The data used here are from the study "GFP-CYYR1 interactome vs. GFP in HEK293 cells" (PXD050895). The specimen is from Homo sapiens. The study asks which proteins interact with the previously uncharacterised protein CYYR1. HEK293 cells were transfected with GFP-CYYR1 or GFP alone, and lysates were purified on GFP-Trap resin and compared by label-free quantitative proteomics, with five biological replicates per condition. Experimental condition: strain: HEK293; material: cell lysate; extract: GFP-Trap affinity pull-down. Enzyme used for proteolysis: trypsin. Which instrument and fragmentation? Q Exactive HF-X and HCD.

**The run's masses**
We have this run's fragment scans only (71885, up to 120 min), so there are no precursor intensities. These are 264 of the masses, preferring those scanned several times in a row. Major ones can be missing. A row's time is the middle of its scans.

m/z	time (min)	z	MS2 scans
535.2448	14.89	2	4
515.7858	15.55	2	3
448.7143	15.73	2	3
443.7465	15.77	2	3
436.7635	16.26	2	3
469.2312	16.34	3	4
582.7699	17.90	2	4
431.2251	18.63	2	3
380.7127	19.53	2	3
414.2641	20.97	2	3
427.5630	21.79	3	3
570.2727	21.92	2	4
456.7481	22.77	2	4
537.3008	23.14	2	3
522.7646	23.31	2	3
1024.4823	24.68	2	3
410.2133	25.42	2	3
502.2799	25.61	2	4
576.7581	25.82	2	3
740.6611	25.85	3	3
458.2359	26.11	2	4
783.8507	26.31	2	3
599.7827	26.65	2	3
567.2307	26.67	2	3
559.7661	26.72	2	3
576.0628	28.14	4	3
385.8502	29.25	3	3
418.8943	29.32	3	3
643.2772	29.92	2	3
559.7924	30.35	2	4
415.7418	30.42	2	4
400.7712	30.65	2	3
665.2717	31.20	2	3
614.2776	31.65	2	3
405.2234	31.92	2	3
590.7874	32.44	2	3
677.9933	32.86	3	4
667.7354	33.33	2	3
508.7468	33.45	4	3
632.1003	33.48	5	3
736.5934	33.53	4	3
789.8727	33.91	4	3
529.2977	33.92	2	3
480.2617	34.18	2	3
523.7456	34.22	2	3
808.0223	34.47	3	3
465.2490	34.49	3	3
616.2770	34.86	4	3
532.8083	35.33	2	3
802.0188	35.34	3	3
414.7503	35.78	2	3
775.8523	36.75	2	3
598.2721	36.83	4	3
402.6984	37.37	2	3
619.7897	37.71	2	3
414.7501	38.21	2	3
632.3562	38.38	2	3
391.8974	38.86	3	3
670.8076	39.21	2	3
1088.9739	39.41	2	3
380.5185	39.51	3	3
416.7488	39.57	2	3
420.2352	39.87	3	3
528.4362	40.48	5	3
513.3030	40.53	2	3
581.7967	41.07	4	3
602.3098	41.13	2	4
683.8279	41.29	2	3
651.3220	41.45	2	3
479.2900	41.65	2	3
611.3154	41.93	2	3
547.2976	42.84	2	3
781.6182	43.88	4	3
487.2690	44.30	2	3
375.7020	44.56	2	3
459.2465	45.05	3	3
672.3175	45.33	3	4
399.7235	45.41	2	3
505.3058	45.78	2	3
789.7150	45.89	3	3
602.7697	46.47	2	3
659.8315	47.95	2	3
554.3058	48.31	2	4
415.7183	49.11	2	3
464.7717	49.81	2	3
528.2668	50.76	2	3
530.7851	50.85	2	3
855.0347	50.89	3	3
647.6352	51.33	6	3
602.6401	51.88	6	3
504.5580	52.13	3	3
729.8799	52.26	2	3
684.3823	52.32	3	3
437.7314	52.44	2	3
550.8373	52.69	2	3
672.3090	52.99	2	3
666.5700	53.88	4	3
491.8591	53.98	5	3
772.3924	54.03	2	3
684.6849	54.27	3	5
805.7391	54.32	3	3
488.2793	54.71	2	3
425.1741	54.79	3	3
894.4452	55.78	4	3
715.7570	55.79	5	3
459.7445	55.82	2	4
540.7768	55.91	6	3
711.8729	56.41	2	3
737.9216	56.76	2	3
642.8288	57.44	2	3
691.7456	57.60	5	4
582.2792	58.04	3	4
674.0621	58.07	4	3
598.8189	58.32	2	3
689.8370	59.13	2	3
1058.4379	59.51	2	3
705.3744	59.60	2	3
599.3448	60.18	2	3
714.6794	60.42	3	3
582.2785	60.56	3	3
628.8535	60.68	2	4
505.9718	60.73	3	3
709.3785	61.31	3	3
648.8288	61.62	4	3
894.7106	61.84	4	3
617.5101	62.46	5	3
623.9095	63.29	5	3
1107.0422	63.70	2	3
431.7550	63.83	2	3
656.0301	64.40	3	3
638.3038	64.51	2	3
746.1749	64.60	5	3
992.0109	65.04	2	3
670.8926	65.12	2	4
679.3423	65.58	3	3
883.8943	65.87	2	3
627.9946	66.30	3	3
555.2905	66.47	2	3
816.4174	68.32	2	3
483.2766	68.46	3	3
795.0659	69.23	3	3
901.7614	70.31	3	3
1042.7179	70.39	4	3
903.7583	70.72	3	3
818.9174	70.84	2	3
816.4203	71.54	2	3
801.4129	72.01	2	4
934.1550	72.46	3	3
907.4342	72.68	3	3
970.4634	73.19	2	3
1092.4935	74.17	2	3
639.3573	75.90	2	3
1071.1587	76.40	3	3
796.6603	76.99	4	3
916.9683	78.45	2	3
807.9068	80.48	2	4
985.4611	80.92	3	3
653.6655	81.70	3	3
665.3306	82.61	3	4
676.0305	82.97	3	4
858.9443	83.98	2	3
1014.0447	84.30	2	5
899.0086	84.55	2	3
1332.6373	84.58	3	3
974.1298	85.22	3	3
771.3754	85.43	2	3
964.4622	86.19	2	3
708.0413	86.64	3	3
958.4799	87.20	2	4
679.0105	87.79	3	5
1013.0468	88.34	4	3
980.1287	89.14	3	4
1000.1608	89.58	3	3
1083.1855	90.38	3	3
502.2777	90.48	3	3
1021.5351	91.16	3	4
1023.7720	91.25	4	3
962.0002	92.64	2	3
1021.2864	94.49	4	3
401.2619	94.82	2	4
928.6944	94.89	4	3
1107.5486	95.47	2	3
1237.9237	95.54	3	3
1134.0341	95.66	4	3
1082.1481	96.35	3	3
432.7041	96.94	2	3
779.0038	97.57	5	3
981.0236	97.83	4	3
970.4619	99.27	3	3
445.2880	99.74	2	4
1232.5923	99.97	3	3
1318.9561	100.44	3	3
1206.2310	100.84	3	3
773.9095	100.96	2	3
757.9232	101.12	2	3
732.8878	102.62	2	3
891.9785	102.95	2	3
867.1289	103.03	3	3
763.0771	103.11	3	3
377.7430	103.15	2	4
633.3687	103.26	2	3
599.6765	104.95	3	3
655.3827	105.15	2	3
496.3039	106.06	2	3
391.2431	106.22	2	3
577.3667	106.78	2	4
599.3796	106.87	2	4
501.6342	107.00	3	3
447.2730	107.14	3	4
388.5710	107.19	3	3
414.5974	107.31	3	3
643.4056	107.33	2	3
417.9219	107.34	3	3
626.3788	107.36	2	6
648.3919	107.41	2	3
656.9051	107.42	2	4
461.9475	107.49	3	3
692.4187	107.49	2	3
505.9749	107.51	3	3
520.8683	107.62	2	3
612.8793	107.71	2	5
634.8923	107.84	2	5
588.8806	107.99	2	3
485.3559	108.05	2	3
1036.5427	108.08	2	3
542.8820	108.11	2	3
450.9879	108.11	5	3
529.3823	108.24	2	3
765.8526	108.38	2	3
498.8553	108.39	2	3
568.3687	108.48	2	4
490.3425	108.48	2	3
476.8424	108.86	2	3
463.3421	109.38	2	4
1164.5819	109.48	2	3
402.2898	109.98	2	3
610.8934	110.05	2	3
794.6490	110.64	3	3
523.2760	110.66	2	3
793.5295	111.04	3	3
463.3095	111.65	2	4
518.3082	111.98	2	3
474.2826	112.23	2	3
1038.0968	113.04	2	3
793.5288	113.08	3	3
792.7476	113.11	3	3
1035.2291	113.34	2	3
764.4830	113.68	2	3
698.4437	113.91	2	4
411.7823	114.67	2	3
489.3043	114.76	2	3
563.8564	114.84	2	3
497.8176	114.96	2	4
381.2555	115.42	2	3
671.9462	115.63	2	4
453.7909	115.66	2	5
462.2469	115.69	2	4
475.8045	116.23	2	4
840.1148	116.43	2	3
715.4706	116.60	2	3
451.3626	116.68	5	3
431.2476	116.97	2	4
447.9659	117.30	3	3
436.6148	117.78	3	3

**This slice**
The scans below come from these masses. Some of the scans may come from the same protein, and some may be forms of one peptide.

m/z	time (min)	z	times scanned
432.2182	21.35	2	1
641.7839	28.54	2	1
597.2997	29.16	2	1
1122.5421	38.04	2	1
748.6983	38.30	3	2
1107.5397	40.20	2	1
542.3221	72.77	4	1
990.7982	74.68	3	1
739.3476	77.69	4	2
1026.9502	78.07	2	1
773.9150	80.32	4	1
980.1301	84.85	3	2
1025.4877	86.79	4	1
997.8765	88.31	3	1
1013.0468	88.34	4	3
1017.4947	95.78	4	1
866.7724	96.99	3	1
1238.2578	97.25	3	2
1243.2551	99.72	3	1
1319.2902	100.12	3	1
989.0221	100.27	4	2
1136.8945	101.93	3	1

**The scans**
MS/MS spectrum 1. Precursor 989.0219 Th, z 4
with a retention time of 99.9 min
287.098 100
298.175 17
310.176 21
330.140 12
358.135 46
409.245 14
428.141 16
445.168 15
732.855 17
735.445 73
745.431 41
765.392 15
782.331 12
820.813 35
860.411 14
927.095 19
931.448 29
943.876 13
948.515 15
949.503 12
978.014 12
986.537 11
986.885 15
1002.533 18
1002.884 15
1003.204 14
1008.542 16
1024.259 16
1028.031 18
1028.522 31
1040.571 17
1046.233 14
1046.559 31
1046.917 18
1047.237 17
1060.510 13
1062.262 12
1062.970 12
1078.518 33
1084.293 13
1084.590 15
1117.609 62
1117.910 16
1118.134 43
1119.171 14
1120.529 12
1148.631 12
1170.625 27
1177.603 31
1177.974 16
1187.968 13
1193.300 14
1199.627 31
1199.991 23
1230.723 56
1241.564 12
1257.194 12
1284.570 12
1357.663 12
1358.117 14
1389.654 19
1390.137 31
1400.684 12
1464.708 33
Assignments: 310.176 = y2+ +YK | 409.245 = y3+ +V | 735.445 = y12++ | 745.431 = y19+++ | 1230.723 = y21++ +IL | 820.813 = y21+++ | 1008.542 = y26+++ | 1046.233 = y27+++ +L | 1117.609 = y29+++ +TL | 287.098 = b3+ +DGN | 358.135 = b4+ +A | 445.168 = b5+ +S | 428.141 = b5-NH3+ | 330.140 = a4+ | 1046.559 = y27+++ 13C
Best hit: DGNASGTTLLEALDC[Dioxidation]ILPPTRPTDKPLRLPLQDVYK (long shot, 30%); or something unlisted (likely, 70%)

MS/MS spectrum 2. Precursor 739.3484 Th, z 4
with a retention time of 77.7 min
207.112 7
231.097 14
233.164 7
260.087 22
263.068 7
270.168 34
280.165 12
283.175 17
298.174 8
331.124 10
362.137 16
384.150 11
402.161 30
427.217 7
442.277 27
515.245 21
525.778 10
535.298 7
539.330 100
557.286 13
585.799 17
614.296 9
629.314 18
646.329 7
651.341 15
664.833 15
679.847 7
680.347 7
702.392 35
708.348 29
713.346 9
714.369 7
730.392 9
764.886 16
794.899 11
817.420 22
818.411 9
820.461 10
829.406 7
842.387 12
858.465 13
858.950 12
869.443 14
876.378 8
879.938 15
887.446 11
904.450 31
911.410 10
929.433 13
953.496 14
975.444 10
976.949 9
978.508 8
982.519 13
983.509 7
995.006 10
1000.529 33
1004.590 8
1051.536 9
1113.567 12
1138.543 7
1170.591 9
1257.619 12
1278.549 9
Assignments: 442.277 = y4+ | 539.330 = y5+ +P | 270.168 = y5++ | 702.392 = y6+ +Y | 817.420 = y7+ +D | 904.450 = y8+ +S | 1138.543 = y10+ +SF | 260.087 = b3+ +SGD | 331.124 = b4+ +A | 402.161 = b5+ +A | 515.245 = b6+ +I | 876.378 = b9+ +VDM[Oxidation] | 975.444 = b10+ +V | 1257.619 = b13+ +PGK | 629.314 = b13++ | 384.150 = b5-H2O+ | 263.068 = int DM[Oxidation] | 283.175 = int PGK | 362.137 = int VDM[Oxidation]
Best hit: SGDAAIVDM[Oxidation]VPGKPMCVESFSDYPPLGR (near certain, 99%)

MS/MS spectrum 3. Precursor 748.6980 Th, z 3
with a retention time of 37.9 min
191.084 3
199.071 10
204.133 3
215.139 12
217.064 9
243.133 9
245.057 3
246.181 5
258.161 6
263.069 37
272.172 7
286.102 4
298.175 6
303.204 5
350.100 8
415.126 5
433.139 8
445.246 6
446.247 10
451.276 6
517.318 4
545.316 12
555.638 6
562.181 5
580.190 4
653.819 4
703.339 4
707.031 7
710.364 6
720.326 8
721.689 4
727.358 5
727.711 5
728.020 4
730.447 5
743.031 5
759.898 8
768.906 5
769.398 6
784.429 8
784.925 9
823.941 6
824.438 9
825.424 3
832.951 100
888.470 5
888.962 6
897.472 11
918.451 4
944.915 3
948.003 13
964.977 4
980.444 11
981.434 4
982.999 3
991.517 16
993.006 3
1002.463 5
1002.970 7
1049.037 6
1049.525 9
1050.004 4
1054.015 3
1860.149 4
Assignments: 246.181 = y2+ +VK | 784.429 = y12++ | 832.951 = y13++ +P | 897.472 = y14++ +E | 948.003 = y15++ +T | 991.517 = y16++ +S | 1049.037 = y17++ +D | 263.069 = b2+ +M[Oxidation]D | 350.100 = b3+ +S | 580.190 = b5+ +TE | 823.941 = y13-H2O++ | 824.438 = y13-NH3++ | 888.470 = y14-H2O++ | 888.962 = y14-NH3++ | 982.999 = y16-NH3++ | 199.071 = b2-CH4SO+ | 245.057 = b2-H2O+ | 286.102 = b3-CH4SO+ | 433.139 = b4-H2O+ | 562.181 = b5-H2O+ | 743.031 = precursor-NH3+++ | 215.139 = int EI-CO | 243.133 = int EI | 784.925 = y12++ 13C
Best hit: M[Oxidation]DSTEPPYSQKR[Dimethyl]YEEIVK (long shot, 20%); or M[Oxidation]DSTEPPYSQK[Dimethyl]RYEEIVK (long shot, 15%); or something unlisted (likely, 65%)
Too few site-determining ions to place the modification firmly.

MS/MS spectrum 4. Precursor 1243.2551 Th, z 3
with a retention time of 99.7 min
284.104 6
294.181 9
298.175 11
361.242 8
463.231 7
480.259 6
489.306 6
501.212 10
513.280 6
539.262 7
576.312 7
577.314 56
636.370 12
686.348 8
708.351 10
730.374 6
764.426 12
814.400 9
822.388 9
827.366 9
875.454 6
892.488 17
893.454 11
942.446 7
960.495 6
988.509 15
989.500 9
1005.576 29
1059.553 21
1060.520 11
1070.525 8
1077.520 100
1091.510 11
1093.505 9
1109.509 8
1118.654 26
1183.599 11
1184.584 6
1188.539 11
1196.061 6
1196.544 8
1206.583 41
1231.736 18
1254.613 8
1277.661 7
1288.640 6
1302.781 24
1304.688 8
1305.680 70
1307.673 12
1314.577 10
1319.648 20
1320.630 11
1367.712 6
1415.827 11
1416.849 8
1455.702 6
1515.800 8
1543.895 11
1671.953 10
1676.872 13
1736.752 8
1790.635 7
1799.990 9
Assignments: 294.181 = y2+ +FK | 480.259 = y3+ +W | 577.314 = y4+ +P | 708.351 = y5+ +M | 822.388 = y6+ +N | 1077.520 = y9+ +PSA | 539.262 = y9++ | 1319.648 = y11+ +LE | 576.312 = b5+ | 988.509 = b9+ | 1059.553 = b10+ +A | 1305.680 = b12+ +FV | 1515.800 = b14+ +PI | 463.231 = y3-NH3+ | 1188.539 = y10-H2O+ | 1288.640 = b12-NH3+ | 1196.061 = b22-H2O++ | 1196.544 = b22-NH3++ | 298.175 = int PIS | 501.212 = int PSANM
Best hit: KIGYNPDTVAFVPISGW[Oxidation]NGDNM[Oxidation]LEPSANMPWFK (very likely, 85%); or KIGYNPDTVAFVP[Oxidation]ISGWNGDNM[Oxidation]LEPSANMPWFK (long shot, 5%)
Too few site-determining ions to place the modification firmly.
Likely co-fragmented peptide: AALSSQQQQQLALLLQQFQTLK, 2+, precursor 1243.19. Ions: 361.242 = y3+ | 489.306 = y4+ | 636.370 = y5+ | 686.348 = b7+ | 764.426 = y6+ | 814.400 = b8+ | 892.488 = y7+ | 1005.576 = y8+ | 1070.525 = b10+ | 1118.654 = y9+ | 1183.599 = b11+ | 1231.736 = y10+ | 1302.781 = y11+

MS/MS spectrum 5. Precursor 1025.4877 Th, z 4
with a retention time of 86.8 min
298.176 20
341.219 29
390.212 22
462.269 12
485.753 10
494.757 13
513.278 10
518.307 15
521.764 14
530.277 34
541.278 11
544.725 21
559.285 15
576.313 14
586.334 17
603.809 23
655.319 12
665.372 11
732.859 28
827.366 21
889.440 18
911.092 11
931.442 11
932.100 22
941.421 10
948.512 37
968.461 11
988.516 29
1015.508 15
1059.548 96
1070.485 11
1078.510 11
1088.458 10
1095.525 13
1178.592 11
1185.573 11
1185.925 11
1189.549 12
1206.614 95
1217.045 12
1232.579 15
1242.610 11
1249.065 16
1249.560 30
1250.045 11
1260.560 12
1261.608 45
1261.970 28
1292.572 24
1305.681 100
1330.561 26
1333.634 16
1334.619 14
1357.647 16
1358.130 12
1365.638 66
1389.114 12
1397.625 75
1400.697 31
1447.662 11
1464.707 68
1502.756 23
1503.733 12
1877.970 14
Relative to scan 4, this peptide measures about 371.18 Da heavier. Recurring here: that scan's b5+, b9+, b10+ and b12+. Shifted by that mass: that scan's y2+ to 665.372 (y5+ here), y4+ to 948.512 (y7+ here).
Assignments: 390.212 = y3+ +GWK | 518.307 = y4+ +K | 665.372 = y5+ +F | 948.512 = y7+ +PW | 1464.707 = y12+ | 732.859 = y12++ | 1070.485 = y18++ | 1249.065 = y21++ +GWN | 1292.572 = y22++ +S | 1397.625 = y24++ +PI | 932.100 = y24+++ | 462.269 = b4+ | 576.313 = b5+ +N | 889.440 = b8+ +PDT | 988.516 = b9+ +V | 494.757 = b9++ | 1059.548 = b10+ +A | 530.277 = b10++ | 1206.614 = b11+ +F | 603.809 = b11++ | 1305.681 = b12+ +V | 1078.510 = y8-NH3+ | 1447.662 = y12-NH3+ | 1365.638 = y24-CH4SO++ | 1389.114 = y24-NH3++ | 559.285 = b5-NH3+ | 485.753 = b9-H2O++ | 521.764 = b10-NH3++ | 1357.647 = b25-H2O++ | 1358.130 = b25-NH3++ | 298.176 = int PIS | 541.278 = int PISGW | 655.319 = int PISGWN | 1249.560 = y21++ 13C
Best hit: KIGYNPDTVAFVPISGWNGDNM[Oxidation]LEPSANM[Oxidation]PWFKGWK (very likely, 90%)

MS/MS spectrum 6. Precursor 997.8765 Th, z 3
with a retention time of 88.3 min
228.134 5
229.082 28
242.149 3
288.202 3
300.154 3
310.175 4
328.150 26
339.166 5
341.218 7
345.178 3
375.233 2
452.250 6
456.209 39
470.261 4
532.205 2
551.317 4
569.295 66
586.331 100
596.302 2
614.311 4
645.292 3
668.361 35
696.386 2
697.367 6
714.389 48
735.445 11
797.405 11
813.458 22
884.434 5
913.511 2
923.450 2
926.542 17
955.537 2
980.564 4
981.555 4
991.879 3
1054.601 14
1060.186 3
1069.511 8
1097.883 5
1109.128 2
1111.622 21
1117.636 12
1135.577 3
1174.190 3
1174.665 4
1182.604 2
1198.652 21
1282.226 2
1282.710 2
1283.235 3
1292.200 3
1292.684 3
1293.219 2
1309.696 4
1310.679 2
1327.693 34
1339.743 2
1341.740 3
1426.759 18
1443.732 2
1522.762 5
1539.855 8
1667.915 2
Assignments: 310.175 = y2+ +YK | 735.445 = y12++ | 1117.636 = y19++ | 1174.190 = y20++ +L | 1282.226 = y22++ +CI | 1339.743 = y23++ +D | 532.205 = b5+ | 645.292 = b6+ +I | 1522.762 = b14+ | 1292.200 = b23++ | 1341.740 = b24++ +V | 1109.128 = y19-NH3++ | 991.879 = precursor-H2O+++
Best hit: EALDCILPPTRPTDKPLRLPLQDVYK (likely, 75%); or something unlisted (long shot, 25%)

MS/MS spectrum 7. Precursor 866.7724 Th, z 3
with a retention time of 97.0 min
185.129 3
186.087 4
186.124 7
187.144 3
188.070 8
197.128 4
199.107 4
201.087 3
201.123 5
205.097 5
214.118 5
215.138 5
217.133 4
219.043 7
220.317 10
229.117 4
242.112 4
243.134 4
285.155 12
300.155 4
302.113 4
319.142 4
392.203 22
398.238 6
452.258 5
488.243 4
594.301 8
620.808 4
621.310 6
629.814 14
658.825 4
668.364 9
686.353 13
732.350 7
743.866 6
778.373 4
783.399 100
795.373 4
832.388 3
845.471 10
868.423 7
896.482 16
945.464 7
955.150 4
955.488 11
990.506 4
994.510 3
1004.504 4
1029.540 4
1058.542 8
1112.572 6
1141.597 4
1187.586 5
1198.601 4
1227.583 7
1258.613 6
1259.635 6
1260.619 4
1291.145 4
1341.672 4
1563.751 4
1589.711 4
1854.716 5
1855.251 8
Assignments: 488.243 = y4+ | 686.353 = y6+ +PT | 783.399 = y7+ +P | 392.203 = y7++ | 896.482 = y8+ +L | 1112.572 = y10+ +CI | 1227.583 = y11+ +D | 832.388 = b9+ | 945.464 = b10+ +L | 1058.542 = b11+ +L | 1187.586 = b12+ +E | 594.301 = b12++ | 1258.613 = b13+ +A | 629.814 = b13++ | 743.866 = b15++ +LD | 795.373 = b16++ +C | 620.808 = b13-H2O++ | 621.310 = b13-NH3++ | 185.129 = int AL | 186.087 = int NA | 187.144 = int TL-CO | 197.128 = int TL-H2O | 199.107 = int PT | 201.087 = int EA | 201.123 = int LD-CO | 215.138 = int TL | 219.043 = int DC | 229.117 = int LD | 243.134 = int LE | 300.155 = int ALD | 452.258 = int PPTR
Best hit: KDGNASGTTLLEALDCILPPTRPTD (near certain, 99%)

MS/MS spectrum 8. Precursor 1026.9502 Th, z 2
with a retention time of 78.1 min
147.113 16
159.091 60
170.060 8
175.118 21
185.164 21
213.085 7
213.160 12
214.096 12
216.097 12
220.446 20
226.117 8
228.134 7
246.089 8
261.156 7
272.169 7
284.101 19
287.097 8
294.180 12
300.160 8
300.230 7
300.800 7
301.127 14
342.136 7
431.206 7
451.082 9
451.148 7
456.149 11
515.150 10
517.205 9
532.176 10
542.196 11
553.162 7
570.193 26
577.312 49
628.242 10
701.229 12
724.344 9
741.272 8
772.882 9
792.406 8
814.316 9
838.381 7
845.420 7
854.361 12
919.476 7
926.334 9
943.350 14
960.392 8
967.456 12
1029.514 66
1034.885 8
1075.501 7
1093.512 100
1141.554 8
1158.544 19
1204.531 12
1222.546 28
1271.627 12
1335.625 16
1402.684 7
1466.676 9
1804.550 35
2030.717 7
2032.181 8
Assignments: 147.113 = y1+ +K | 294.180 = y2+ +F | 577.312 = y4+ +PW | 724.344 = y5+ +M[Oxidation] | 838.381 = y6+ +N | 1093.512 = y9+ +PSA | 1222.546 = y10+ +E | 1335.625 = y11+ +L | 1466.676 = y12+ +M | 301.127 = b2+ +WN | 960.392 = b8+ | 845.420 = y7-CH4SO+ | 1029.514 = y9-CH4SO+ | 1075.501 = y9-H2O+ | 1158.544 = y10-CH4SO+ | 1204.531 = y10-H2O+ | 1271.627 = y11-CH4SO+ | 284.101 = b2-NH3+ | 456.149 = b4-NH3+ | 570.193 = b5-NH3+ | 701.229 = b6-NH3+ | 814.316 = b7-NH3+ | 943.350 = b8-NH3+ | 246.089 = int NM | 287.097 = int NGD | 431.206 = int PWF | 517.205 = int PSANM[Oxidation] | 159.091 = W immonium
Best hit: WNGDNMLEPSANM[Oxidation]PWFK (near certain, 99%)

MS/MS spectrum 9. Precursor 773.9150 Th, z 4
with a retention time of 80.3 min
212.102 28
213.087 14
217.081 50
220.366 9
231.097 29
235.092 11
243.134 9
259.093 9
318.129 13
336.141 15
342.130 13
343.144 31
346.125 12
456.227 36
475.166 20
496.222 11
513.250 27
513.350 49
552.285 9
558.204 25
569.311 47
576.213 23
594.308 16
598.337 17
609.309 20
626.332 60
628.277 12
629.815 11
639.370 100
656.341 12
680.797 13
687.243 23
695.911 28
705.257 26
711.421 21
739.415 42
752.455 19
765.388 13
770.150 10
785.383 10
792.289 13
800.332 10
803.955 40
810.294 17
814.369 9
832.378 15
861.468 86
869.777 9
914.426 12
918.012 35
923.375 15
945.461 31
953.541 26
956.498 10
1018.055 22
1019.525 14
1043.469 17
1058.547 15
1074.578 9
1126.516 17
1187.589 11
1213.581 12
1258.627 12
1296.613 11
Against scan 7, this peptide measures about 494.34 Da heavier. Recurring here: that scan's b9+, b10+, b11+, b12+, b13+ and b13++. Moved by the same mass, divided by the ion's charge: scan 7's y7++ to 639.370 (y11++ here).
Assignments: 513.350 = y4+ | 639.370 = y11++ | 695.911 = y12++ +L | 752.455 = y13++ +I | 803.955 = y14++ +C | 861.468 = y15++ +D | 918.012 = y16++ +L | 953.541 = y17++ +A | 1018.055 = y18++ +E | 832.378 = b9+ | 945.461 = b10+ +L | 1058.547 = b11+ +L | 1187.589 = b12+ +E | 1258.627 = b13+ +A | 629.815 = b13++ | 711.421 = y6-H2O+ | 814.369 = b9-H2O+
Best hit: KDGNASGTTLLEALDCILPPTRPTDKPLR (very likely, 90%)
Likely co-fragmented peptide: GIPNMLLSEEETES, 2+, precursor 774.86. Ions: 235.092 = y2+ | 336.141 = y3+ | 513.250 = b5+ | 626.332 = b6+ | 739.415 = b7+ | 810.294 = y7+ | 1213.581 = b11+

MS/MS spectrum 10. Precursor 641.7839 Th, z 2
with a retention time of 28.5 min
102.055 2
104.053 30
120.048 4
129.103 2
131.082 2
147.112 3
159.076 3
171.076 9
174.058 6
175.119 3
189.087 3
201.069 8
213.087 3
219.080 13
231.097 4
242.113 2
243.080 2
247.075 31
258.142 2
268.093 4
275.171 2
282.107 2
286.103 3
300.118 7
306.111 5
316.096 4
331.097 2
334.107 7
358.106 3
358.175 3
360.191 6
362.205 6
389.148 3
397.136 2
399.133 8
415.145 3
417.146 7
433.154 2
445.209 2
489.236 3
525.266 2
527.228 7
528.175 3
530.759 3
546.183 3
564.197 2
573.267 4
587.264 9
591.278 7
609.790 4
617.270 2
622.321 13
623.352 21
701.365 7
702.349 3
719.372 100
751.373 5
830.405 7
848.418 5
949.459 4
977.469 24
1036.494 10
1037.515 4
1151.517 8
Assignments: 147.112 = y1+ +K | 275.171 = y2+ +Q | 362.205 = y3+ +S | 525.266 = y4+ +Y | 622.321 = y5+ +P | 719.372 = y6+ +P | 360.191 = y6++ | 848.418 = y7+ +E | 949.459 = y8+ +T | 1036.494 = y9+ +S | 1151.517 = y10+ +D | 247.075 = b2+ +MD | 334.107 = b3+ +S | 564.197 = b5+ +TE | 129.103 = y1-H2O+ | 258.142 = y2-NH3+ | 701.365 = y6-H2O+ | 702.349 = y6-NH3+ | 830.405 = y7-H2O+ | 316.096 = b3-H2O+ | 417.146 = b4-H2O+ | 546.183 = b5-H2O+ | 219.080 = a2+ | 306.111 = a3+ | 171.076 = int ST-H2O | 189.087 = int ST | 213.087 = int TE-H2O | 231.097 = int TE | 358.175 = int PPY | 433.154 = int DSTE | 445.209 = int PPYS | 573.267 = int PPYSQ | 102.055 = E immonium | 104.053 = M immonium
Best hit: MDSTEPPYSQK (near certain, 99%)

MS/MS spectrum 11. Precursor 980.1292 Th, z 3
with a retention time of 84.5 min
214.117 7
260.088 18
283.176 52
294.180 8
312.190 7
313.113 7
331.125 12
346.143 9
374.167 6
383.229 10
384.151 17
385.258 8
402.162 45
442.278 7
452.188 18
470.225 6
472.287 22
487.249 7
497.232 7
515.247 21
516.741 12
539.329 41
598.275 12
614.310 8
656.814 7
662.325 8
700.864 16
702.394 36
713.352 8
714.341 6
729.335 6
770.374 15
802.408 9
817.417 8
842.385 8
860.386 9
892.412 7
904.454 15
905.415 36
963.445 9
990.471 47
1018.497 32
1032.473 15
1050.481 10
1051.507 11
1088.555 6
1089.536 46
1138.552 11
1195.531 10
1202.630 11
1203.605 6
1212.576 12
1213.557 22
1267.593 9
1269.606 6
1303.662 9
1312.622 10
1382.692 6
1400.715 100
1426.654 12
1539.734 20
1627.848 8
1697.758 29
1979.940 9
Compared with scan 2, the neutral mass is about 16.00 Da lighter. Recurring here: scan 2's b5+, b6+, y4+, y5+, y6+, y7+, y8+ and y10+. Shifted by that mass: scan 2's b9+ to 860.386.
Assignments: 442.278 = y4+ | 539.329 = y5+ +P | 702.394 = y6+ +Y | 817.417 = y7+ +D | 904.454 = y8+ +S | 1051.507 = y9+ +F | 1138.552 = y10+ +S | 1267.593 = y11+ +E | 1697.758 = y15+ | 1979.940 = y18+ +PGK | 990.471 = y18++ | 1212.576 = y22++ | 260.088 = b3+ +SGD | 331.125 = b4+ +A | 402.162 = b5+ +A | 515.247 = b6+ +I | 614.310 = b7+ +V | 729.335 = b8+ +D | 860.386 = b9+ +M | 313.113 = b4-H2O+ | 384.151 = b5-H2O+ | 497.232 = b6-H2O+ | 892.412 = b18-NH3++ | 374.167 = a5+ | 487.249 = a6+ | 283.176 = int PGK | 346.143 = int VDM
Best hit: SGDAAIVDMVPGKPMCVESFSDYPPLGR (near certain, 99%)

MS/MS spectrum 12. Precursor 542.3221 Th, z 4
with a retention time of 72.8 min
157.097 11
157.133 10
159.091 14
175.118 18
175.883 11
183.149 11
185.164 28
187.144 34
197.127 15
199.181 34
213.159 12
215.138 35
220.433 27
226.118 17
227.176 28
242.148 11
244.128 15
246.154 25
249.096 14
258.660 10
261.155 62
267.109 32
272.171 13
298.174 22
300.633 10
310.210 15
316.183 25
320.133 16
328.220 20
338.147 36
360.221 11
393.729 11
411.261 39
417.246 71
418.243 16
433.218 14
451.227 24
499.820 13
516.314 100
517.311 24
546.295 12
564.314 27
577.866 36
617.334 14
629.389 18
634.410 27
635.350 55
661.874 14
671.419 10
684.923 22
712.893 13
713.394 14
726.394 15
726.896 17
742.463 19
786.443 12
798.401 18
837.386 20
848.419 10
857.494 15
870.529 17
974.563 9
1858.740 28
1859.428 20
Assignments: 261.155 = y2+ +NK | 360.221 = y3+ +V | 417.246 = y4+ +G | 516.314 = y5+ +V | 258.660 = y5++ | 629.389 = y6+ +I | 870.529 = y8+ +QL | 499.820 = y9++ +K | 577.866 = y11++ +GV | 634.410 = y12++ +L | 684.923 = y13++ +T | 267.109 = b2+ +EH | 338.147 = b3+ +A | 451.227 = b4+ +L | 226.118 = b4++ | 564.314 = b5+ +L | 635.350 = b6+ +A | 798.401 = b7+ +Y | 712.893 = b13++ | 244.128 = y2-NH3+ | 249.096 = b2-H2O+ | 320.133 = b3-H2O+ | 433.218 = b4-H2O+ | 546.295 = b5-H2O+ | 617.334 = b6-H2O+ | 157.097 = int GV | 185.164 = int IV-CO | 187.144 = int TL-CO | 197.127 = int TL-H2O | 199.181 = int LL-CO | 213.159 = int IV | 215.138 = int TL | 227.176 = int LL | 242.148 = int QL | 713.394 = b13++ 13C
Best hit: EHALLAYTLGVKQLIVGVNK (near certain, 99%)

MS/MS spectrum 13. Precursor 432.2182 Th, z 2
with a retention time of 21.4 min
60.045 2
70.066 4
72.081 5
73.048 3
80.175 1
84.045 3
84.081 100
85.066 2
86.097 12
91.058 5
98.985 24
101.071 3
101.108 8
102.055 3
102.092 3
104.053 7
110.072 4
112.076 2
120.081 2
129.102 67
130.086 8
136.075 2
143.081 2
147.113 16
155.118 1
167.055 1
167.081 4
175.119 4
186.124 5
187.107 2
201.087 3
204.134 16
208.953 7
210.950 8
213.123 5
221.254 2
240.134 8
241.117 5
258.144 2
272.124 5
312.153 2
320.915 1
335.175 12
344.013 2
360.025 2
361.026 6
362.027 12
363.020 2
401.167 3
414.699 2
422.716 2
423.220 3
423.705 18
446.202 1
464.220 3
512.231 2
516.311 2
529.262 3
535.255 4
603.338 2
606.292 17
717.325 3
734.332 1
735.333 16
Assignments: 147.113 = y1+ +K | 204.134 = y2+ +G | 335.175 = y3+ +M | 464.220 = y4+ +E | 535.255 = y5+ +A | 606.292 = y6+ +A | 735.333 = y7+ +E | 258.144 = b2+ +KE | 529.262 = b5+ +AAE | 717.325 = b7+ +MG | 129.102 = y1-H2O+ | 130.086 = y1-NH3+ | 186.124 = y2-H2O+ | 187.107 = y2-NH3+ | 446.202 = y4-H2O+ | 240.134 = b2-H2O+ | 241.117 = b2-NH3+ | 312.153 = b3-NH3+ | 512.231 = b5-NH3+ | 101.108 = a1+ | 423.705 = precursor-NH3++ | 272.124 = int EAA | 401.167 = int EAAE | 84.045 = E-H2O immonium | 84.081 = K-NH3 immonium | 102.055 = E immonium | 104.053 = M immonium
Best hit: KEAAEMGK (near certain, 99%)

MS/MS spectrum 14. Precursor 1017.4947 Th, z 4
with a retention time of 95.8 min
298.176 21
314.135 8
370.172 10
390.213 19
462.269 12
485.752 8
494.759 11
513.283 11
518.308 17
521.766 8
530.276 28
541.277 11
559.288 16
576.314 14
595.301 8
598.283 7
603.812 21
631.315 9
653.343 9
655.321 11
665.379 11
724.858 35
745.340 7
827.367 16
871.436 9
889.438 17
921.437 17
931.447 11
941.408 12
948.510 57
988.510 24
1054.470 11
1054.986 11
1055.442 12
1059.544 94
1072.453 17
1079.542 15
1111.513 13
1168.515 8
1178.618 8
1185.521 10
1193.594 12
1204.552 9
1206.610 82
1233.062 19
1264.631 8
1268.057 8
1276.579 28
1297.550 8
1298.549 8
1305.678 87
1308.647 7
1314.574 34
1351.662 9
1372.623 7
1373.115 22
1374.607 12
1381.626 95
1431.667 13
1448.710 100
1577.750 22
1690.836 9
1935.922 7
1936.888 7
Relative to scan 5, the neutral mass is about 31.97 Da lighter. Recurring here: that scan's b10++, b11+, b11++, b12+, y3+, y4+, y5+ and y7+. Shifted by that mass, divided by the ion's charge: scan 5's y21++ to 1233.062, y22++ to 1276.579, y24++ to 1381.626, y24+++ to 921.437.
Assignments: 390.213 = y3+ +GWK | 518.308 = y4+ +K | 665.379 = y5+ +F | 948.510 = y7+ +PW | 1079.542 = y8+ +M | 1193.594 = y9+ +N | 1264.631 = y10+ +A | 1351.662 = y11+ +S | 1448.710 = y12+ +P | 724.858 = y12++ | 1577.750 = y13+ +E | 1690.836 = y14+ +L | 1935.922 = y16+ +NM | 1111.513 = y19++ +NGD | 1204.552 = y20++ +W | 1233.062 = y21++ +G | 1276.579 = y22++ +S | 1381.626 = y24++ +PI | 921.437 = y24+++ | 462.269 = b4+ | 576.314 = b5+ +N | 889.438 = b8+ +PDT | 988.510 = b9+ +V | 494.759 = b9++ | 1059.544 = b10+ +A | 530.276 = b10++ | 1206.610 = b11+ +F | 603.812 = b11++ | 1305.678 = b12+ +V | 653.343 = b12++ | 1431.667 = y12-NH3+ | 1268.057 = y22-NH3++ | 1372.623 = y24-H2O++ | 1373.115 = y24-NH3++ | 559.288 = b5-NH3+ | 871.436 = b8-H2O+ | 485.752 = b9-H2O++ | 521.766 = b10-NH3++ | 595.301 = b11-NH3++ | 1178.618 = a11+ | 298.176 = int PIS | 314.135 = int PDT | 370.172 = int PSAN | 541.277 = int PISGW | 655.321 = int PISGWN
Best hit: KIGYNPDTVAFVPISGWNGDNMLEPSANMPWFKGWK (near certain, 99%)

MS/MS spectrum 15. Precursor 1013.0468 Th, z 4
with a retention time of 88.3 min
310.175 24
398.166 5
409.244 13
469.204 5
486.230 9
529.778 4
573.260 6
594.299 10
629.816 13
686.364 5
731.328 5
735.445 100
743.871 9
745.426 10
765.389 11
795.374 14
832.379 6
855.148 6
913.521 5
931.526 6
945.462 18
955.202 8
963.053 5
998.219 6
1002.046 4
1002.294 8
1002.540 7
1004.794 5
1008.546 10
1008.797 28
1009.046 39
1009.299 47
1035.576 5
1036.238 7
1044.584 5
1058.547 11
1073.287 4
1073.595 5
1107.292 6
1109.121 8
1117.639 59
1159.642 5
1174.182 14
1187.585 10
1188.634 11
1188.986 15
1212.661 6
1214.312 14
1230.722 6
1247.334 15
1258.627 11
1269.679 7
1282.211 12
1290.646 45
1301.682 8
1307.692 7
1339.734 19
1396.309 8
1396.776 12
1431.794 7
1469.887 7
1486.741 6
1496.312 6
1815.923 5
Against scan 9, the neutral mass is about 956.53 Da heavier. The peaks in common include scan 9's b9+, b10+, b11+, b12+, b13+ and b13++. Moved by the same mass, divided by the ion's charge: scan 9's y4+ to 1469.887 (y12+ here), y11++ to 1117.639 (y19++ here), y12++ to 1174.182 (y20++ here), y13++ to 1230.722 (y21++ here), y14++ to 1282.211 (y22++ here).
Assignments: 310.175 = y2+ +YK | 409.244 = y3+ +V | 1469.887 = y12+ | 735.445 = y12++ | 1117.639 = y19++ | 745.426 = y19+++ | 1174.182 = y20++ +L | 1230.722 = y21++ +I | 1282.211 = y22++ +C | 855.148 = y22+++ | 1339.734 = y23++ +D | 1431.794 = y25++ +AL | 1496.312 = y26++ +E | 1035.576 = y27+++ +L | 1159.642 = y31+++ | 1188.634 = y32+++ +S | 1307.692 = y36+++ | 486.230 = b5+ | 573.260 = b6+ +S | 731.328 = b8+ +GT | 832.379 = b9+ +T | 945.462 = b10+ +L | 1058.547 = b11+ +L | 529.778 = b11++ | 1187.585 = b12+ +E | 594.299 = b12++ | 1258.627 = b13+ +A | 629.816 = b13++ | 686.364 = b14++ +L | 1486.741 = b15+ +D | 743.871 = b15++ | 795.374 = b16++ +C | 1815.923 = b18+ +IL | 1290.646 = b25++ | 1214.312 = b34+++ | 1247.334 = b35+++ +V | 1301.682 = b36+++ +Y | 1109.121 = y19-NH3++ | 398.166 = b4-NH3+ | 469.204 = b5-NH3+ | 1008.546 = precursor-H2O++++ | 1008.797 = precursor-NH3++++ | 1009.046 = precursor-NH3++++ 13C | 1009.299 = precursor-NH3++++ 13C2
Best hit: KDGNASGTTLLEALDCILPPTRPTDKPLRLPLQDVYK (near certain, 98%)

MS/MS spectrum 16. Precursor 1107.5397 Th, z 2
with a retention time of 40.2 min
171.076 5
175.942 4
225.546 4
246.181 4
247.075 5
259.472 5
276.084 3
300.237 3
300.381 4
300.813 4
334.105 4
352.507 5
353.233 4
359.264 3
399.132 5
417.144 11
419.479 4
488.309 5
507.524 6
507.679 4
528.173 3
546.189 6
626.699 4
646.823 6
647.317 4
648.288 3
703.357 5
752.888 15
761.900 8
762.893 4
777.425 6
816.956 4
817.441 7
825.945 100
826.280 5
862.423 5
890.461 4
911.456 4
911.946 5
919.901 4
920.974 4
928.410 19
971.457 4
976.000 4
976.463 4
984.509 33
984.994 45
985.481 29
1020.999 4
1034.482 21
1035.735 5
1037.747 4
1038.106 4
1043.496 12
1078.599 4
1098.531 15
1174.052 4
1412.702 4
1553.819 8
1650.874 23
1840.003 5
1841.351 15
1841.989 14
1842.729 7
Against scan 10, this peptide measures about 931.51 Da heavier. The peaks in common include that scan's b2+ and b3+. Moved by the same mass, divided by the ion's charge: that scan's y5+ to 1553.819 (y12+ here), y6+ to 1650.874 (y13+ here), y6++ to 825.945 (y13++ here).
Assignments: 246.181 = y2+ +VK | 359.264 = y3+ +I | 488.309 = y4+ +E | 1553.819 = y12+ | 777.425 = y12++ | 1650.874 = y13+ +P | 825.945 = y13++ | 890.461 = y14++ +E | 984.509 = y16++ +ST | 247.075 = b2+ +MD | 334.105 = b3+ +S | 928.410 = b15++ | 1034.482 = b17++ +IV | 816.956 = y13-H2O++ | 817.441 = y13-NH3++ | 976.000 = y16-NH3++ | 417.144 = b4-H2O+ | 546.189 = b5-H2O+ | 919.901 = b15-NH3++ | 1098.531 = precursor-H2O++
Best hit: MDSTEPPYSQK[Methyl]RYEEIVK (toss-up, 60%); or MDSTEPPYSQKR[Methyl]YEEIVK (long shot, 20%); or something unlisted (long shot, 20%)
Too few site-determining ions to place the modification firmly.

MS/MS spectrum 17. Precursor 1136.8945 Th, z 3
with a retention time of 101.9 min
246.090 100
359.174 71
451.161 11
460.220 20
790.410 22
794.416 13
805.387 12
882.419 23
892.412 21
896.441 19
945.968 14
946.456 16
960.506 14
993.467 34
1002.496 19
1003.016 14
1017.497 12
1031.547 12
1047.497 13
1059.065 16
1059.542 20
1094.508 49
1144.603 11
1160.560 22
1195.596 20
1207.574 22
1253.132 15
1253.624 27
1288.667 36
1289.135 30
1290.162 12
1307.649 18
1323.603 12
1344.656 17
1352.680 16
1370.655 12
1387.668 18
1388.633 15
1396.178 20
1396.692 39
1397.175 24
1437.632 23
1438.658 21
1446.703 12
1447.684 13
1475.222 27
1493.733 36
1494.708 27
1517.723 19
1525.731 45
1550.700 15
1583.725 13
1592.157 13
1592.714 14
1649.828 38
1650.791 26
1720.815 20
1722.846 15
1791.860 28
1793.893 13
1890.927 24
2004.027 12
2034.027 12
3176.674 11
Assignments: 790.410 = y7+ | 960.506 = y9+ +GI | 1031.547 = y10+ +A | 1307.649 = y12+ +FE | 1493.733 = y14+ +GE | 1649.828 = y16+ +GV | 1720.815 = y17+ +A | 1791.860 = y18+ +A | 896.441 = y18++ | 1890.927 = y19+ +V | 945.968 = y19++ | 2004.027 = y20+ +I | 1059.065 = y21++ +L | 1195.596 = y24++ +CAV | 1253.132 = y25++ +D | 1288.667 = y26++ +A | 1352.680 = y27++ +Q | 1396.178 = y28++ +S | 1446.703 = y29++ +T | 1475.222 = y30++ +G | 1525.731 = y31++ +T | 246.090 = b2+ +NM | 359.174 = b3+ +I | 460.220 = b4+ +T | 1387.668 = y28-NH3++ | 1388.633 = b14-NH3+ | 1494.708 = b31-NH3++ | 1253.624 = y25++ 13C
Best hit: NMITGTSQADCAVLIVAAGVGEFEAGISKNGQTR (very likely, 90%)

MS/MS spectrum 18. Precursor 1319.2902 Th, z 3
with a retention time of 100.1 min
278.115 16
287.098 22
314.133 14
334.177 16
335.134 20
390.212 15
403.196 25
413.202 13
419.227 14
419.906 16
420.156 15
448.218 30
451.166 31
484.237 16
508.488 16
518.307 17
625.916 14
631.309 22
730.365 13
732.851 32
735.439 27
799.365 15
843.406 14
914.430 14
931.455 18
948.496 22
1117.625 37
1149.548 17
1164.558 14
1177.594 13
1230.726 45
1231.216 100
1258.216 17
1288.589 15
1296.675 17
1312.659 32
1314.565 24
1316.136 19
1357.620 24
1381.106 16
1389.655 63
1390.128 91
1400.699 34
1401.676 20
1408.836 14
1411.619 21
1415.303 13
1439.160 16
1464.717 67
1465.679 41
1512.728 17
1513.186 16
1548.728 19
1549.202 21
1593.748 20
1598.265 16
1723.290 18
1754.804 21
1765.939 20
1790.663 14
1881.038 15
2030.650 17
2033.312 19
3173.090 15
Against scan 5, the neutral mass is about 143.07 Da lighter. The peaks in common include scan 5's y3+, y4+, y7+, y12+ and y12++.
Assignments: 390.212 = y3+ +GWK | 518.307 = y4+ +K | 948.496 = y7+ +PWF | 1464.717 = y12+ | 732.851 = y12++ | 1593.748 = y13+ +E | 1390.128 = y24++ | 1513.186 = y26++ +FV | 1548.728 = y27++ +A | 1598.265 = y28++ +V | 1754.804 = y31++ +PDT | 334.177 = b3+ +IGY | 448.218 = b4+ +N | 931.455 = b9+ | 1177.594 = b11+ +FV | 1400.699 = y12-CH4SO+ | 1381.106 = y24-H2O++ | 914.430 = b9-NH3+ | 287.098 = int GDN | 314.133 = int PDT | 335.134 = int GYN | 413.202 = int PDTV | 419.227 = int TVAF | 420.156 = int SANM[Oxidation] | 484.237 = int PDTVA | 631.309 = int PDTVAF
Best hit: IGYNPDTVAFVPISGWN[Deamidated]GDNMLEPSANM[Oxidation]PWFKGWK (toss-up, 60%); or IGYNPDTVAFVPISGWNGDN[Deamidated]MLEPSANM[Oxidation]PWFKGWK (long shot, 15%); or something unlisted (long shot, 25%)
Too few site-determining ions to place the modification firmly.

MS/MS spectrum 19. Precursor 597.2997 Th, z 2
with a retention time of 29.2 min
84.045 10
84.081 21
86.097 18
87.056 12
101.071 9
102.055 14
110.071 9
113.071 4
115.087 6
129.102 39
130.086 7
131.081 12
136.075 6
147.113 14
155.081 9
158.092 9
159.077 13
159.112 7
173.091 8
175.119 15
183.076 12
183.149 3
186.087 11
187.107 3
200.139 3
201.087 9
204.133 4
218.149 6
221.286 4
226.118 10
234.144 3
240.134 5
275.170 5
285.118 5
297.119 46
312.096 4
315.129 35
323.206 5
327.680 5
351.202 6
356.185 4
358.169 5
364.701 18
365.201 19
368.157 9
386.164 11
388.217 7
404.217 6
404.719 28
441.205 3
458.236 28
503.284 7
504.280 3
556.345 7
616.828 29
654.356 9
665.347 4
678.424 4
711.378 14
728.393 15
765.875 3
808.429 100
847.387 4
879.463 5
Assignments: 175.119 = y1+ +R | 458.236 = y4+ +PGE | 654.356 = y6+ +PV | 327.680 = y6++ | 711.378 = y7+ +G | 808.429 = y8+ +P | 404.719 = y8++ | 879.463 = y9+ +A | 201.087 = b2+ +EA | 315.129 = b3+ +N | 386.164 = b4+ +A | 158.092 = y1-NH3+ | 441.205 = y4-NH3+ | 183.076 = b2-H2O+ | 297.119 = b3-H2O+ | 368.157 = b4-H2O+ | 102.055 = a1+ | 173.091 = a2+ | 358.169 = a4+ | 155.081 = int PG | 186.087 = int AN | 226.118 = int APG | 351.202 = int PGPV | 84.045 = E-H2O immonium | 87.056 = N immonium
Best hit: EANAPGPVPGER (near certain, 99%)

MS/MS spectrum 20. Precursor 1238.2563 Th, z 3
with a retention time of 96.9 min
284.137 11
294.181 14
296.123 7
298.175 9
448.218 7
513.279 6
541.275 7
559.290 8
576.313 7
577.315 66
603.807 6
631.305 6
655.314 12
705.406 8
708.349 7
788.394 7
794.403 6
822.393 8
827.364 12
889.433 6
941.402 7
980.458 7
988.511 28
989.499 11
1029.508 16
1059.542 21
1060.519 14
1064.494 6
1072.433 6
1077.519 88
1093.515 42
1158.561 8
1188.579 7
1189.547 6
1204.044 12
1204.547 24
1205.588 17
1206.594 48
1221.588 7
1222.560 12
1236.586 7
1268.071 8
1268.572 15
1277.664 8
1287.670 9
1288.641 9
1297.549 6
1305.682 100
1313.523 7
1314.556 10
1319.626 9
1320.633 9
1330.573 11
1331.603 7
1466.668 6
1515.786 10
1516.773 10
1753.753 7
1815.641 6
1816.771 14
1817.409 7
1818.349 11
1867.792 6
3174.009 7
Compared with scan 4, the neutral mass is about 15.00 Da lighter. Recurring here: that scan's b10+, b12+, y2+, y4+, y5+, y6+, y9+ and y11+.
Assignments: 294.181 = y2+ +FK | 577.315 = y4+ +PW | 708.349 = y5+ +M | 822.393 = y6+ +N | 980.458 = y8+ +SA | 1077.519 = y9+ +P | 1319.626 = y11+ +LE | 1466.668 = y12+ +M[Oxidation] | 1753.753 = y15+ +GDN[Deamidated] | 1867.792 = y16+ +N | 1204.547 = y21++ | 576.313 = b5+ | 788.394 = b7+ +PD | 889.433 = b8+ +T | 988.511 = b9+ +V | 1059.542 = b10+ +A | 1206.594 = b11+ +F | 603.807 = b11++ | 1305.682 = b12+ +V | 1189.547 = y10-NH3+ | 559.290 = b5-NH3+ | 1287.670 = b12-H2O+ | 1288.641 = b12-NH3+ | 284.137 = int PW | 298.175 = int PIS | 448.218 = int IGYN | 541.275 = int PISGW | 631.305 = int PDTVAF | 655.314 = int PISGWN | 1320.633 = y11+ 13C
Best hit: KIGYNPDTVAFVPISGWNGDN[Deamidated]M[Oxidation]LEPSANMPWFK (toss-up, 55%); or KIGYNPDTVAFVPISGWN[Deamidated]GDNM[Oxidation]LEPSANMPWFK (long shot, 20%); or KIGYNPDTVAFVPISGWNGDNM[Oxidation]LEPSANMPWFK picked at isotope +1 (long shot, 10%); or KIGYNPDTVAFVPISGWNGDN[Deamidated]MLEP[Oxidation]SANMPWFK (long shot, 10%)

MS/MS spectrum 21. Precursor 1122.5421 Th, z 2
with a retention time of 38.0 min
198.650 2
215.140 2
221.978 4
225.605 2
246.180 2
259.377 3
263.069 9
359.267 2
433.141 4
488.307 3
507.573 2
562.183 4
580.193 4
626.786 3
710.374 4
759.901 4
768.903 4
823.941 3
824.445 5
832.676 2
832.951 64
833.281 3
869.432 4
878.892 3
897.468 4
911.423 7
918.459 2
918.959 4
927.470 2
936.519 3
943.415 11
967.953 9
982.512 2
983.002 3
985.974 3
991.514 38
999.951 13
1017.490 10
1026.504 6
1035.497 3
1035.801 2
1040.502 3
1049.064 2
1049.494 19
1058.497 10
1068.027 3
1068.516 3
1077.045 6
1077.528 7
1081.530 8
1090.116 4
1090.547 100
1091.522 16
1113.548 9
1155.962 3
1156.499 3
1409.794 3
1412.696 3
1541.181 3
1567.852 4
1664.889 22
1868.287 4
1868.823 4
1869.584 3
Assignments: 246.180 = y2+ +VK | 359.267 = y3+ +I | 488.307 = y4+ +E | 936.519 = y7+ +RYE | 1567.852 = y12+ | 1664.889 = y13+ +P | 832.951 = y13++ | 897.468 = y14++ +E | 991.514 = y16++ +ST | 263.069 = b2+ +M[Oxidation]D | 580.193 = b5+ +STE | 878.892 = b14++ | 943.415 = b15++ +E | 999.951 = b16++ +I | 1049.494 = b17++ +V | 823.941 = y13-H2O++ | 824.445 = y13-NH3++ | 982.512 = y16-H2O++ | 983.002 = y16-NH3++ | 433.141 = b4-H2O+ | 562.183 = b5-H2O+ | 1868.823 = b15-NH3+ | 1040.502 = b17-H2O++ | 1090.547 = precursor-CH4SO++ | 1113.548 = precursor-H2O++
Best hit: M[Oxidation]DSTEPPYSQK[Dimethyl]RYEEIVK (likely, 75%); or M[Oxidation]DSTEPPYSQKR[Dimethyl]YEEIVK (long shot, 10%); or something unlisted (long shot, 15%)
Too few site-determining ions to place the modification firmly.

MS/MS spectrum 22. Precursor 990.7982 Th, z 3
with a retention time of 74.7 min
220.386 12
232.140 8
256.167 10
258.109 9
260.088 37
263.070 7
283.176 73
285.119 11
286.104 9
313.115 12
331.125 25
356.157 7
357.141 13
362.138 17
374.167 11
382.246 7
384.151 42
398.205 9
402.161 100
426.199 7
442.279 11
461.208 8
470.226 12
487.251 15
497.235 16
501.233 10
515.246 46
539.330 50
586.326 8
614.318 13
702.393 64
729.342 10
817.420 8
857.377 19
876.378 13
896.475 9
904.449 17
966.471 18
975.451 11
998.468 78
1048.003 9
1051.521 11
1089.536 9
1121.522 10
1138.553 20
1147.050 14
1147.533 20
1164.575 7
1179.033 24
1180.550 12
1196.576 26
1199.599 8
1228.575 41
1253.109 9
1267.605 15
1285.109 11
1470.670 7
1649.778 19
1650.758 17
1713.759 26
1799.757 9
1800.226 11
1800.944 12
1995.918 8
Against scan 2, the neutral mass is about 16.01 Da heavier. The peaks in common include scan 2's b9+, b10+, y4+, y5+, y6+, y7+, y8+ and y10+.
Assignments: 232.140 = y2+ +GR | 442.279 = y4+ +PL | 539.330 = y5+ +P | 702.393 = y6+ +Y | 817.420 = y7+ +D | 904.449 = y8+ +S | 1051.521 = y9+ +F | 1138.553 = y10+ +S | 1267.605 = y11+ +E | 1713.759 = y15+ | 857.377 = y15++ | 1995.918 = y18+ +PGK | 998.468 = y18++ | 1048.003 = y19++ +V | 1121.522 = y20++ +M[Oxidation] | 1179.033 = y21++ +D | 1228.575 = y22++ +V | 1285.109 = y23++ +I | 260.088 = b3+ +SGD | 331.125 = b4+ +A | 402.161 = b5+ +A | 515.246 = b6+ +I | 614.318 = b7+ +V | 729.342 = b8+ +D | 876.378 = b9+ +M[Oxidation] | 975.451 = b10+ +V | 966.471 = y18-CH4SO++ | 1196.576 = y22-CH4SO++ | 1253.109 = y23-CH4SO++ | 313.115 = b4-H2O+ | 384.151 = b5-H2O+ | 497.235 = b6-H2O+ | 374.167 = a5+ | 487.251 = a6+ | 256.167 = int AAI | 258.109 = int DAA | 263.070 = int DM[Oxidation] | 283.176 = int PGK | 362.138 = int VDM[Oxidation] | 382.246 = int VPGK | 461.208 = int VDM[Oxidation]V
Best hit: SGDAAIVDM[Oxidation]VPGKPM[Oxidation]CVESFSDYPPLGR (near certain, 99%)

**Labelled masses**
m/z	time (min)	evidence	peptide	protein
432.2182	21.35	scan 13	KEAAEMGK	EEF1A1 (or a close relative)
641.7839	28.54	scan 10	MDSTEPPYSQK	EEF1A1 (or a close relative)
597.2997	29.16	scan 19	EANAPGPVPGER	SUMF1
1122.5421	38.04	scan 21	M[Oxidation]DSTEPPYSQK[Dimethyl]RYEEIVK (site uncertain)	EEF1A1 (or a close relative)
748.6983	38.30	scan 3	M[Oxidation]DSTEPPYSQKR[Dimethyl]YEEIVK (only a guess)	EEF1A1 (or a close relative), if the peptide is right
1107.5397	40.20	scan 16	MDSTEPPYSQK[Methyl]RYEEIVK (uncertain)	EEF1A1 (or a close relative), if the peptide is right
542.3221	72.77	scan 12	EHALLAYTLGVKQLIVGVNK	EEF1A1 (or a close relative)
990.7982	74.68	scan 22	SGDAAIVDM[Oxidation]VPGKPM[Oxidation]CVESFSDYPPLGR	EEF1A1 (or a close relative)
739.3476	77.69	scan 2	SGDAAIVDM[Oxidation]VPGKPMCVESFSDYPPLGR	EEF1A1 (or a close relative)
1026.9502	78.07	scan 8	WNGDNMLEPSANM[Oxidation]PWFK	EEF1A1 (or a close relative)
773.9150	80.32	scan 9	KDGNASGTTLLEALDCILPPTRPTDKPLR	EEF1A1 (or a close relative)
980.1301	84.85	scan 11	SGDAAIVDMVPGKPMCVESFSDYPPLGR	EEF1A1 (or a close relative)
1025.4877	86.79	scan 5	KIGYNPDTVAFVPISGWNGDNM[Oxidation]LEPSANM[Oxidation]PWFKGWK	EEF1A1 (or a close relative)
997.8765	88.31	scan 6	EALDCILPPTRPTDKPLRLPLQDVYK (uncertain)	EEF1A1 (or a close relative), if the peptide is right
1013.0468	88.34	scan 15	KDGNASGTTLLEALDCILPPTRPTDKPLRLPLQDVYK	EEF1A1 (or a close relative)
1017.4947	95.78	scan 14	KIGYNPDTVAFVPISGWNGDNMLEPSANMPWFKGWK	EEF1A1 (or a close relative)
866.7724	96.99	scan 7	KDGNASGTTLLEALDCILPPTRPTD	EEF1A1 (or a close relative)
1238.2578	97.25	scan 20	KIGYNPDTVAFVPISGWNGDN[Deamidated]M[Oxidation]LEPSANMPWFK (modification uncertain)	EEF1A1 (or a close relative)
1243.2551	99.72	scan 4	KIGYNPDTVAFVPISGW[Oxidation]NGDNM[Oxidation]LEPSANMPWFK (site uncertain)	EEF1A1 (or a close relative)
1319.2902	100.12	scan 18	IGYNPDTVAFVPISGWN[Deamidated]GDNMLEPSANM[Oxidation]PWFKGWK (uncertain)	EEF1A1 (or a close relative), if the peptide is right
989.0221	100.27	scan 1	DGNASGTTLLEALDC[Dioxidation]ILPPTRPTDKPLRLPLQDVYK (only a guess)	EEF1A1 (or a close relative), if the peptide is right
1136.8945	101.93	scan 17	NMITGTSQADCAVLIVAAGVGEFEAGISKNGQTR	EEF1A1 (or a close relative)

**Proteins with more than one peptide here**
- Scans 2, 4, 5, 7, 8, 9, 10, 11, 12, 13, 14, 15, 17, 20, 21 and 22: 12 peptides of Elongation factor 1-alpha 1 (EEF1A1, P68104). These scans cover residues 44-51, 101-172, 180-215, 219-255 and 396-423 of its 462 residues. Each could also come from a close relative. Scans 1, 3, 6, 16 and 18 may belong here too.